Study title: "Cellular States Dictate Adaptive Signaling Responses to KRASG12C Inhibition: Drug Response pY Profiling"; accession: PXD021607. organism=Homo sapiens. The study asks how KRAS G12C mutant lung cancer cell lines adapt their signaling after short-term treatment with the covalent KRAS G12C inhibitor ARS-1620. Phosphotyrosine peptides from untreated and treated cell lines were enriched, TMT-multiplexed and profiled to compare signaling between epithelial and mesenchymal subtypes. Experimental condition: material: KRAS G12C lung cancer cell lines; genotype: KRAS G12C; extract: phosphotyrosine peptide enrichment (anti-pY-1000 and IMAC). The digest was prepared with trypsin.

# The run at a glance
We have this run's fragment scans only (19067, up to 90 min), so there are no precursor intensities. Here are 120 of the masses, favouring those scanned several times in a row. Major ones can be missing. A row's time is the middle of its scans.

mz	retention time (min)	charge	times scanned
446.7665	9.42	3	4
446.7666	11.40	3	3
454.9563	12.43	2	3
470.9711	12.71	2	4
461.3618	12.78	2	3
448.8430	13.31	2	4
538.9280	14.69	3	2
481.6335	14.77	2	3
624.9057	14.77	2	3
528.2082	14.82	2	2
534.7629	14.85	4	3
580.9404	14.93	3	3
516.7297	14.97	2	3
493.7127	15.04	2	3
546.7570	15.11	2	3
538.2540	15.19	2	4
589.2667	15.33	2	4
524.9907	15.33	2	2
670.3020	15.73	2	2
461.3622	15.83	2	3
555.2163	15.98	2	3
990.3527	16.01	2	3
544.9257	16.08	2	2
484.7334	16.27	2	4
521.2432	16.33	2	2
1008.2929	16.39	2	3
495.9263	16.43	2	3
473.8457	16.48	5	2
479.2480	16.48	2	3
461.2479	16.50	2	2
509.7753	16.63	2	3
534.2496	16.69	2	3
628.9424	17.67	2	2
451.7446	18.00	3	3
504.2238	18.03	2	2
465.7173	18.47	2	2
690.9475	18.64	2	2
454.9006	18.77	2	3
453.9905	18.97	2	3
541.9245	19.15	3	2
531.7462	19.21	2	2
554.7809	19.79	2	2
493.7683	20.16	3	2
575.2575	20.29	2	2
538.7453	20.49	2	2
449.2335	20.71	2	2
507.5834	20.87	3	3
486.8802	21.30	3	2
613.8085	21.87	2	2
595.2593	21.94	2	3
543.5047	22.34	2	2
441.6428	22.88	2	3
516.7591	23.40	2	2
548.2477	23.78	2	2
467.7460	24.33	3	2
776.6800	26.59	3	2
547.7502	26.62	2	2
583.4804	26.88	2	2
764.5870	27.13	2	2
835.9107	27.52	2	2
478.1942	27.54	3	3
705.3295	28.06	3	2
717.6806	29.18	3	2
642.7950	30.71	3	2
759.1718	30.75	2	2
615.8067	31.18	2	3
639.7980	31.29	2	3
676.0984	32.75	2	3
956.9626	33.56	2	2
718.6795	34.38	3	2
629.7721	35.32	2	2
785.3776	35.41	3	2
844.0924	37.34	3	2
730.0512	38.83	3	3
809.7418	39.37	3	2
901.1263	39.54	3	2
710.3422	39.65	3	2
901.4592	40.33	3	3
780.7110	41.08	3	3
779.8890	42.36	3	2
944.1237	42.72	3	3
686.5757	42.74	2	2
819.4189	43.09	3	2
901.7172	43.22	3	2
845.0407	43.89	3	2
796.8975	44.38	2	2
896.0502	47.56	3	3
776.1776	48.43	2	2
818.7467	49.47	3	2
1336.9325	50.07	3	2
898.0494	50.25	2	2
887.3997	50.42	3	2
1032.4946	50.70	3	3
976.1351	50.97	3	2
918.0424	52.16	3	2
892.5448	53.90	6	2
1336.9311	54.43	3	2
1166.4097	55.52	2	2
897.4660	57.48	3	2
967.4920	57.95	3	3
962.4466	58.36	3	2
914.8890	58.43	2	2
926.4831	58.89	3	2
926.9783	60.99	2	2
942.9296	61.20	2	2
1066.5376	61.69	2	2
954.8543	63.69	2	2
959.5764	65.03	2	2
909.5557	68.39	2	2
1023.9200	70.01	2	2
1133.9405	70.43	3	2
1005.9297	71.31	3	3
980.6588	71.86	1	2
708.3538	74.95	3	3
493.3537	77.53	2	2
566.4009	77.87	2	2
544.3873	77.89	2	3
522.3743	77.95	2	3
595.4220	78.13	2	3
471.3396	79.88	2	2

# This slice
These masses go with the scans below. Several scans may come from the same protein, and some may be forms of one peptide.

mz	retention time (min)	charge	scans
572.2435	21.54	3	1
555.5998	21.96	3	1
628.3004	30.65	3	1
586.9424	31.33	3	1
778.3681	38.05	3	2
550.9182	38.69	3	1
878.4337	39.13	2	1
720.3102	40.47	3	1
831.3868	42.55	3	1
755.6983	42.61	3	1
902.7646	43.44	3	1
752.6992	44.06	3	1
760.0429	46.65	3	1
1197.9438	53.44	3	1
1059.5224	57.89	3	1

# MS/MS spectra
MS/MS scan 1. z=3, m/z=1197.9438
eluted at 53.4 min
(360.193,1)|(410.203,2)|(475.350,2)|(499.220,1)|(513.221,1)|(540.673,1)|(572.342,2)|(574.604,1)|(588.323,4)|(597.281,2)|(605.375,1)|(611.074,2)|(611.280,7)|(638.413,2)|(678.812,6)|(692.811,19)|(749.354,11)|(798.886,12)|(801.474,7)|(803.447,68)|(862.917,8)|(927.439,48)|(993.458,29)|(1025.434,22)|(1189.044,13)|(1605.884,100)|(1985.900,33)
Top candidate: (+229.16)-VSGDY(+79.97)GHPVYIVQEMPPQSPANIYYK(+229.16)V at M+2 - good
Source protein: Ephrin-B1 (EFNB1, P98172) (or a close relative)
Peak identities: y12 1605.884, y12²⁺ 803.447, b14²⁺ 927.439, b7 1025.434, b10²⁺ 692.811, b19-NH3²⁺ 1189.044, b12²⁺ 798.886, b11²⁺ 749.354, b13²⁺ 862.917, y4 801.474, b9²⁺ 611.280, b4 588.323, int(PPQS) 410.203, y2 475.350, y3 638.413, int(PVYIV) 572.342, b7²⁺ 513.221, int(PVY) 360.193

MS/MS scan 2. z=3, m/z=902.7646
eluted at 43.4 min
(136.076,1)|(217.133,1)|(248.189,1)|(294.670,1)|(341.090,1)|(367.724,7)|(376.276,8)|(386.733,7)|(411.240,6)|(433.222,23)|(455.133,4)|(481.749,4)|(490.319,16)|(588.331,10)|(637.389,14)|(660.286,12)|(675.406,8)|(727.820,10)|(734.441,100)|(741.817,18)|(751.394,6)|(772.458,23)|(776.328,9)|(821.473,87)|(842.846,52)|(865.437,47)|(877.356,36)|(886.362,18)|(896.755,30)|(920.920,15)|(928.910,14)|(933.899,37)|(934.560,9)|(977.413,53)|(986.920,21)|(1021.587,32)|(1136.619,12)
Top candidate: (+229.16)-SRDYNPY(+79.97)NYSDSISPFNK(+229.16) at M+1 - good; (+229.16)-SRDYNPYNY(+79.97)SDSISPFNK(+229.16) at M+1 - speculative
Localization is not certain.
Source protein: CLIP-associating protein 2 (CLASP2, O75122)
Peak identities, assuming the first: y4 734.441, y5 821.473, b14-H2O²⁺ 977.413, b11²⁺ 842.846, b5 865.437, b13-H2O²⁺ 933.899, b12-H2O²⁺ 877.356, y7 1021.587, prec-NH3³⁺ 896.755, b5²⁺ 433.222, b12²⁺ 886.362, b9²⁺ 741.817, y2 490.319, y13²⁺ 920.920, y3 637.389, y8 1136.619, b8²⁺ 660.286, b3 588.331, b10-H2O²⁺ 776.328, y6 934.560, y1 376.276, y4²⁺ 367.724, b4 751.394, y5²⁺ 411.240, int(NPY(+79.97)) 455.133, b6²⁺ 481.749, b3²⁺ 294.670, int(PY(+79.97)) 341.090, imm(Y) 136.076

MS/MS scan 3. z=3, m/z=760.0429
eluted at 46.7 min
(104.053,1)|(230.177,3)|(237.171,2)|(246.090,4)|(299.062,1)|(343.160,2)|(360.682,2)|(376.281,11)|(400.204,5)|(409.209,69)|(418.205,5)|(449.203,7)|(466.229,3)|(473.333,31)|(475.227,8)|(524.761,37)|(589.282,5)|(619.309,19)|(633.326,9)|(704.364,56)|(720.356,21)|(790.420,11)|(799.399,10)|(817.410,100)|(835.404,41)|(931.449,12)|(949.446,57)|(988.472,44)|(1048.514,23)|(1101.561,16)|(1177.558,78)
Top candidate: (+229.16)-MTNGAMNVEIGNPTY(+79.97)K(+229.16) - firm
Source protein: Prolow-density lipoprotein receptor-related protein 1 (LRP1, Q07954)
Peak identities: y4 817.410, b9 1177.558, y4²⁺ 409.209, b7 949.446, b5 704.364, y6 988.472, b6 835.404, b8 1048.514, y3 720.356, y2 619.309, y7 1101.561, y5 931.449, y1 376.281, y4-H2O 799.399, b4 633.326, y4-H2O²⁺ 400.204, int(MN) 246.090, y5²⁺ 466.229, int(NVE) 343.160, y3²⁺ 360.682, imm(M) 104.053

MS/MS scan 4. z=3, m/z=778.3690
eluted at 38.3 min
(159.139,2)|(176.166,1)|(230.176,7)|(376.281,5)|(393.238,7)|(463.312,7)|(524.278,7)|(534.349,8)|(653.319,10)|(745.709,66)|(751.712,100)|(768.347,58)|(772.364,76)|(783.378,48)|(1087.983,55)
Top candidate: (+229.16)-YMEDSTY(+79.97)Y(+79.97)K(+229.16)ASK(+229.16) - fair; (+229.16)-YMEDST(+79.97)Y(+79.97)YK(+229.16)ASK(+229.16) - speculative; (+229.16)-YMEDST(+79.97)YY(+79.97)K(+229.16)ASK(+229.16) - speculative
Localization is not certain.
Source protein: Focal adhesion kinase 1 (PTK2, Q05397)
Peak identities, assuming the first: prec-H2O³⁺ 772.364, prec-H3PO4³⁺ 745.709, b4 768.347, y8²⁺ 783.378, b3 653.319, y3 534.349, y2 463.312, b1 393.238, b2 524.278, y1 376.281

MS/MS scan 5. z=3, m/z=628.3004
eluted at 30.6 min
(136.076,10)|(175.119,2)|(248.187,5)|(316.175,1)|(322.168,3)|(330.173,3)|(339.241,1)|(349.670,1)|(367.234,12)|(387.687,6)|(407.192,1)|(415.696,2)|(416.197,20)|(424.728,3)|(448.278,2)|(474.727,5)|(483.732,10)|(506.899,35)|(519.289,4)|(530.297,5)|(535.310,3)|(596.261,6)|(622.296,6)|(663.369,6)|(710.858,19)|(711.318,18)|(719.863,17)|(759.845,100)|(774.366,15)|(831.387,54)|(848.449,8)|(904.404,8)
Top candidate: (+229.16)-FASQQGMTAY(+79.97)GTRR - fair; (+229.16)-FASQQGMTAYGT(+79.97)RR - speculative
Localization is not certain.
Source protein: Calponin-1 (CNN1, P51911)
Peak identities, assuming the first: imm(Y) 136.076, y7 904.404, b6 848.449, prec-H2O³⁺ 622.296, b4 663.369, b3 535.310, b2 448.278, y1 175.119

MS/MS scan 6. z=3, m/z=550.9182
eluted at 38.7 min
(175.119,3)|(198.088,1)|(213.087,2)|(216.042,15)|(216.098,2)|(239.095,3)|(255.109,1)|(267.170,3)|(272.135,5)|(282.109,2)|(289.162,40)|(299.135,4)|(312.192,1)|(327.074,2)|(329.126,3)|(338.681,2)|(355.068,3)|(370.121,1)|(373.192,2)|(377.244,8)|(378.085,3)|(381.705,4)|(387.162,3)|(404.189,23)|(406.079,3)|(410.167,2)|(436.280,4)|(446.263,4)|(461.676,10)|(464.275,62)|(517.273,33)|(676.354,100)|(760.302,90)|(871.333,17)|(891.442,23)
Top candidate: (+229.16)-FSPDSQY(+79.97)IDNR - firm
Source protein: Partitioning defective 3 homolog (PARD3, Q8TEW0)
Peak identities: b4 676.354, y5 760.302, b2 464.275, y2 289.162, y4 517.273, y3 404.189, b6 891.442, y6-NH3 871.333, imm(Y(ph)) 216.042, b1 377.244, y2-NH3 272.135, b2-H2O 446.263, a2 436.280, y3-NH3 387.162, y1 175.119, int(PD) 213.087, int(SQ) 216.098, int(SQ-H2O) 198.088

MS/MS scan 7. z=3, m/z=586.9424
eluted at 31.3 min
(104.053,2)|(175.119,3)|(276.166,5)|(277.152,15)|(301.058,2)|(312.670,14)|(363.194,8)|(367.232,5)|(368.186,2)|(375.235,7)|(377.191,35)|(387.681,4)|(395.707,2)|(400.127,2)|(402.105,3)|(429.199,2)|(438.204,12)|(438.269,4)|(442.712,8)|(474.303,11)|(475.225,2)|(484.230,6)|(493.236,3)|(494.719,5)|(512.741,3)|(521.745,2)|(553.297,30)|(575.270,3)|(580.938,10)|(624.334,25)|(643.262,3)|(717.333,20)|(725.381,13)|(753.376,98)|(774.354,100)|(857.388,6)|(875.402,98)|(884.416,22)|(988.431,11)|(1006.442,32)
Top candidate: (+229.16)-HADAEMTGY(+79.97)VVTR - firm
Source protein: Mitogen-activated protein kinase 13 (MAPK13, O15264)
Peak identities: y6 774.354, y7 875.402, b5 753.376, b5²⁺ 377.191, y8 1006.442, b3 553.297, b4 624.334, b6 884.416, y5 717.333, b3²⁺ 277.152, b4²⁺ 312.670, a5 725.381, y7²⁺ 438.204, y4 474.303, y8-H2O 988.431, prec-H2O³⁺ 580.938, b6²⁺ 442.712, y3 375.235, b7-H2O²⁺ 484.230, y7-H2O 857.388, y2 276.166, y8-H2O²⁺ 494.719, b1 367.232, b2 438.269, y6²⁺ 387.681, b9²⁺ 643.262, int(TGY(+79.97)) 402.105, b8-H2O²⁺ 512.741, y1 175.119, b7²⁺ 493.236, y7-H2O²⁺ 429.199, int(GY(+79.97)V) 400.127, int(GY(+79.97)) 301.058, b5-H2O²⁺ 368.186, b8²⁺ 521.745, imm(M) 104.053

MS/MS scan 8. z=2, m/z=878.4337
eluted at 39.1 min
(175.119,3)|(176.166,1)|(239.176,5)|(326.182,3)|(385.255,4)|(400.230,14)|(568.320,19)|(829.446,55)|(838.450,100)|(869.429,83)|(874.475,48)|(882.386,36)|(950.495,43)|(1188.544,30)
Top candidate: (+229.16)-TLSEVDY(+79.97)APAGPAR - good
Source protein: Phosphatidylinositol 3,4,5-trisphosphate 5-phosphatase 2 (INPPL1, O15357)
Peak identities: prec-H2O²⁺ 869.429, prec-H3PO4²⁺ 829.446, b6 874.475, y8 882.386, b8 1188.544, y6 568.320, y4 400.230, y1 175.119, y3-NH3 326.182

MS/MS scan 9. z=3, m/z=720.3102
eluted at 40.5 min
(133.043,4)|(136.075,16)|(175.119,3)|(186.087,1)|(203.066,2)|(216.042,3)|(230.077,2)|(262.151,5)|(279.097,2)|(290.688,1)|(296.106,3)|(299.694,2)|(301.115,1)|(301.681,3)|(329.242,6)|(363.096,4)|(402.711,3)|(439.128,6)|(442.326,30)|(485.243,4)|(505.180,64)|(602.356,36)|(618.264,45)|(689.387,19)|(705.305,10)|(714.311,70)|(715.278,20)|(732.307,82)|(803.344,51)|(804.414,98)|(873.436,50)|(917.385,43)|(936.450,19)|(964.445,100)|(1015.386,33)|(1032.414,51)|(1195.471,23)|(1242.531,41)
Top candidate: (+229.16)-VIC(+57.02)SDC(+57.02)YDNANIY(+79.97)SR - firm
Source protein: Leucine-rich repeats and immunoglobulin-like domains protein 2 (LRIG2, O94898)
Peak identities: b6 964.445, b5 804.414, y5 732.307, prec-H2O³⁺ 714.311, y3 505.180, y6 803.344, y8 1032.414, y4 618.264, y7 917.385, b8 1242.531, b3 602.356, y8-NH3 1015.386, b2 442.326, y9 1195.471, y5-NH3 715.278, a6 936.450, b4 689.387, imm(Y) 136.075, b1 329.242, int(DC(+57.02)Y) 439.128, y2 262.151, imm(C(cam)) 133.043, int(C(+57.02)SD) 363.096, y1 175.119, imm(Y(ph)) 216.042, int(YD) 279.097, int(DN) 230.077, int(SD) 203.066, int(DNA) 301.115, int(NA) 186.087

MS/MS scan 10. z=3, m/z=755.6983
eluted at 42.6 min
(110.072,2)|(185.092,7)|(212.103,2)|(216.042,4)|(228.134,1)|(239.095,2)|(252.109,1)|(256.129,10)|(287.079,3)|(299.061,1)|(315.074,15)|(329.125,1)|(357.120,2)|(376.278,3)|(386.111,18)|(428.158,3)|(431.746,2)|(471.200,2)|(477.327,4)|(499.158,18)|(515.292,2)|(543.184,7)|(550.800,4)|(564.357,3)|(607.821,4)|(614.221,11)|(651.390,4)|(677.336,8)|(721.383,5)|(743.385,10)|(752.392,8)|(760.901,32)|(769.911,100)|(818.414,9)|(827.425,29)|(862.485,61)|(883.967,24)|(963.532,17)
Top candidate: (+42.01)-AAAY(+79.97)LDPNLNHTPNSSTK(+229.16) - firm
Source protein: Focal adhesion kinase 1 (PTK2, Q05397)
Peak identities: y12²⁺ 769.911, y6 862.485, y12-H2O²⁺ 760.901, y13²⁺ 827.425, y14²⁺ 883.967, b4 499.158, int(AAY(+79.97)) 386.111, y7 963.532, int(AY(+79.97)) 315.074, b3 256.129, y13-H2O²⁺ 818.414, int(PNLNHT) 677.336, int(AY(+79.97)LD) 543.184, b2 185.092, y11²⁺ 721.383, y4 651.390, y9²⁺ 607.821, imm(Y(ph)) 216.042, y2 477.327, y8²⁺ 550.800, int(AY(+79.97)L) 428.158, y1 376.278, y3 564.357, int(AY(+79.97)-CO) 287.079, int(Y(+79.97)L) 357.120, imm(H) 110.072, y6²⁺ 431.746, int(PN) 212.103, a3 228.134, int(Y(+79.97)L-CO) 329.125, int(NH) 252.109

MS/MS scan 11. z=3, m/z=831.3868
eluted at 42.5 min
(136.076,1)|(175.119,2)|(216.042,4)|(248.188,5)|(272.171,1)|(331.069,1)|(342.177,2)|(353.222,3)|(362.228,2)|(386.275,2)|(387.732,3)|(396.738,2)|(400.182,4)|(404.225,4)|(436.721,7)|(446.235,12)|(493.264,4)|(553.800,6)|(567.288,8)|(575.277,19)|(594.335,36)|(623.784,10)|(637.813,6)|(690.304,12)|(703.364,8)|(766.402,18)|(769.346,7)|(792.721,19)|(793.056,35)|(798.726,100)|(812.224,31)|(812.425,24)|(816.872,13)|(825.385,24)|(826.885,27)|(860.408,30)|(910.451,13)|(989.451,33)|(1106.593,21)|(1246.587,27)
Top candidate: (+229.16)-RIS(+79.97)HS(+79.97)LYSGIEGLDESPSR - fair; (+229.16)-RISHS(+79.97)LY(+79.97)SGIEGLDESPSR - speculative; (+229.16)-RIS(+79.97)HSLY(+79.97)SGIEGLDESPSR - speculative
Localization is not certain.
Source protein: Partitioning defective 3 homolog (PARD3, Q8TEW0)
Peak identities, assuming the first: prec-H3PO4³⁺ 798.726, y9 989.451, y8 860.408, y12 1246.587, prec-H2O³⁺ 825.385, y5 575.277, b11²⁺ 816.872, b14-H3PO4²⁺ 910.451, y6 690.304, y4 446.235, b7²⁺ 623.784, b10-H3PO4²⁺ 703.364, b5-H3PO4²⁺ 436.721, b6-H3PO4²⁺ 493.264, b4-H3PO4²⁺ 353.222, b1 386.275, y3-NH3 342.177, y1 175.119, imm(Y) 136.076

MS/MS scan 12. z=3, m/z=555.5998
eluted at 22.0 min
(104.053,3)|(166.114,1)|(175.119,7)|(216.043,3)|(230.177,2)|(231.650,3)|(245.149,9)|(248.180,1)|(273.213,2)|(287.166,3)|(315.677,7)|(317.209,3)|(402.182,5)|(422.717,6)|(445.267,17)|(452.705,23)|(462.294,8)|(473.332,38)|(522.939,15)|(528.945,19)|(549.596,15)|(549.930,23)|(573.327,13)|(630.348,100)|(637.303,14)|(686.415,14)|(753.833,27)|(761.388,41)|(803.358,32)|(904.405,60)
Top candidate: (+229.16)-SQQGMTAY(+79.97)GTRR - firm
Source protein: Calponin-1 (CNN1, P51911)
Peak identities: b4 630.348, y7 904.405, b5 761.388, y6 803.358, prec-NH3³⁺ 549.930, y7²⁺ 452.705, b2 445.267, prec-H2O³⁺ 549.596, prec-H3PO4³⁺ 522.939, b3 573.327, y4²⁺ 245.149, y1 175.119, y6²⁺ 402.182, imm(Y(ph)) 216.043, imm(M) 104.053, y2²⁺ 166.114

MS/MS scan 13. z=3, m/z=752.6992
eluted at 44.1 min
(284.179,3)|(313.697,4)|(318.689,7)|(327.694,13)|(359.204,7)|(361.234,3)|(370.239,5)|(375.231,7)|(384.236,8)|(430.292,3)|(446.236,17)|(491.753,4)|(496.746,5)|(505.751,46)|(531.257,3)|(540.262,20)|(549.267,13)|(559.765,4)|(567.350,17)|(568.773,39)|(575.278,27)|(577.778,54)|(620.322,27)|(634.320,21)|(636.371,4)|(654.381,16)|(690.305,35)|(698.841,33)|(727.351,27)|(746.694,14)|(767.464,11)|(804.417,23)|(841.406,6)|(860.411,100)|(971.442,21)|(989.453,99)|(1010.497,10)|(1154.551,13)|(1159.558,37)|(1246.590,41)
Top candidate: (+229.16)-ISHSLY(+79.97)SGIEGLDESPSR - firm
Source protein: Partitioning defective 3 homolog (PARD3, Q8TEW0)
Peak identities: y8 860.411, y9 989.453, b8²⁺ 577.778, b6²⁺ 505.751, y12 1246.590, b8-H2O²⁺ 568.773, y11 1159.558, y6 690.305, b10²⁺ 698.841, y5 575.278, b11²⁺ 727.351, y9-H2O 971.442, b9²⁺ 634.320, b7-H2O²⁺ 540.262, b3 567.350, y4 446.236, b4 654.381, prec-H2O³⁺ 746.694, b7²⁺ 549.267, b4²⁺ 327.694, b8 1154.551, b5 767.464, b6 1010.497, b5²⁺ 384.236, y3 359.204, b4-H2O²⁺ 318.689, b5-H2O²⁺ 375.231, b13²⁺ 841.406, b6-H2O²⁺ 496.746, b4-H2O 636.371, b2 430.292, b3²⁺ 284.179

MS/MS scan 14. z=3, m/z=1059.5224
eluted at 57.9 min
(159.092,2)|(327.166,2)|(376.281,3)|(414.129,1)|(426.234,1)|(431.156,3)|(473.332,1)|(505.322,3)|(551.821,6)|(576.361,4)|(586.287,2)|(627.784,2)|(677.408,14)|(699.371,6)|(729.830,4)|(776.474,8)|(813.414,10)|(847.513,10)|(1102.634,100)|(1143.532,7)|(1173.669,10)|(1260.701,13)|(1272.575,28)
Top candidate: (+229.16)-Y(+79.97)ILNGGSEEWEDLTSAPSAAVTAEK(+229.16) - firm
Source protein: Tyrosine-protein kinase Mer (MERTK, Q12866)
Peak identities: y9 1102.634, b9 1272.575, y4 677.408, y11 1260.701, y10 1173.669, b4 813.414, y6 847.513, y5 776.474, b8 1143.532, b3 699.371, y9²⁺ 551.821, y3 576.361, y2 505.322, int(WED) 431.156, y1 376.281, imm(W) 159.092, b2 586.287, int(APSA) 327.166, int(PSAAV) 426.234

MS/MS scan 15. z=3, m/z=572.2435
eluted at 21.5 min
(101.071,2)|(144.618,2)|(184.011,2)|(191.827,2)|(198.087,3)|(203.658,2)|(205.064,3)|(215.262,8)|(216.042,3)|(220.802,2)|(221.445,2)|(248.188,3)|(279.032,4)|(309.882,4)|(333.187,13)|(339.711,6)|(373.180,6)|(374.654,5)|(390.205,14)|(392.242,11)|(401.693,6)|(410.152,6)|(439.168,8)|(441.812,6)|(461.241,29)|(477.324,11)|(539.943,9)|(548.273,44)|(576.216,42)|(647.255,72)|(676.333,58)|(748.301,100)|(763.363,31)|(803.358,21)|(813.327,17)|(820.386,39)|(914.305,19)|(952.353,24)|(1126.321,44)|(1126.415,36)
Top candidate: (+229.16)-C(+57.02)ASQSGM(+15.99)TAY(+79.97)GTR - firm
Source protein: Calponin-2 (CNN2, Q99439)
Peak identities: y6 748.301, y5 647.255, b4 676.333, b3 548.273, y4 576.216, b6 820.386, b5 763.363, b2 461.241, y8 952.353, b6-NH3 803.358, b1 390.205, y3 333.187, y7-H2O²⁺ 439.168, y6²⁺ 374.654, imm(Y(ph)) 216.042, int(GM(+15.99)) 205.064, imm(Q) 101.071

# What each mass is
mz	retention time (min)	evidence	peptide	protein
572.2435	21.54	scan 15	(+229.16)-C(+57.02)ASQSGM(+15.99)TAY(+79.97)GTR	CNN2
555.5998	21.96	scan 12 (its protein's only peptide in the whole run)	(+229.16)-SQQGMTAY(+79.97)GTRR	CNN1 (rests on one peptide)
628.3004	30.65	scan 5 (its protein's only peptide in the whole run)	(+229.16)-FASQQGMTAY(+79.97)GTRR (site uncertain)	CNN1 (rests on one peptide)
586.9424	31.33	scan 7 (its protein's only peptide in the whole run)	(+229.16)-HADAEMTGY(+79.97)VVTR	MAPK13 (rests on one peptide)
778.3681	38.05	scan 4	(+229.16)-YMEDSTY(+79.97)Y(+79.97)K(+229.16)ASK(+229.16) (site uncertain)	PTK2
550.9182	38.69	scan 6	(+229.16)-FSPDSQY(+79.97)IDNR	PARD3
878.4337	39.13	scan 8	(+229.16)-TLSEVDY(+79.97)APAGPAR	INPPL1
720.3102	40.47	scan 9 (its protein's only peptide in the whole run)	(+229.16)-VIC(+57.02)SDC(+57.02)YDNANIY(+79.97)SR	LRIG2 (rests on one peptide)
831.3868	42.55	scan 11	(+229.16)-RIS(+79.97)HS(+79.97)LYSGIEGLDESPSR (site uncertain)	PARD3
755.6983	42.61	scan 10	(+42.01)-AAAY(+79.97)LDPNLNHTPNSSTK(+229.16)	PTK2
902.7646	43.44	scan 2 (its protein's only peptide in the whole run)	(+229.16)-SRDYNPY(+79.97)NYSDSISPFNK(+229.16) at M+1 (site uncertain)	CLASP2 (rests on one peptide)
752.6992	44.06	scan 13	(+229.16)-ISHSLY(+79.97)SGIEGLDESPSR	PARD3
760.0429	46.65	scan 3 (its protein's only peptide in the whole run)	(+229.16)-MTNGAMNVEIGNPTY(+79.97)K(+229.16)	LRP1 (rests on one peptide)
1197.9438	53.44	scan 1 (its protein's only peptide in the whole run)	(+229.16)-VSGDY(+79.97)GHPVYIVQEMPPQSPANIYYK(+229.16)V at M+2	EFNB1 (or a close relative) (rests on one peptide)
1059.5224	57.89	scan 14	(+229.16)-Y(+79.97)ILNGGSEEWEDLTSAPSAAVTAEK(+229.16)	MERTK

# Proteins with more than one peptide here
- Scans 4 and 10: 2 peptides of Focal adhesion kinase 1 (PTK2, Q05397). These scans cover residues 2-19 and 570-581 of its 1052 residues.
- Scans 5 and 12: 2 peptides of Calponin-1 (CNN1, P51911). These scans cover residues 173-186 of its 297 residues.
- Scans 6, 11 and 13: 3 peptides of Partitioning defective 3 homolog (PARD3, Q8TEW0). These scans cover residues 382-392 and 713-731 of its 1356 residues.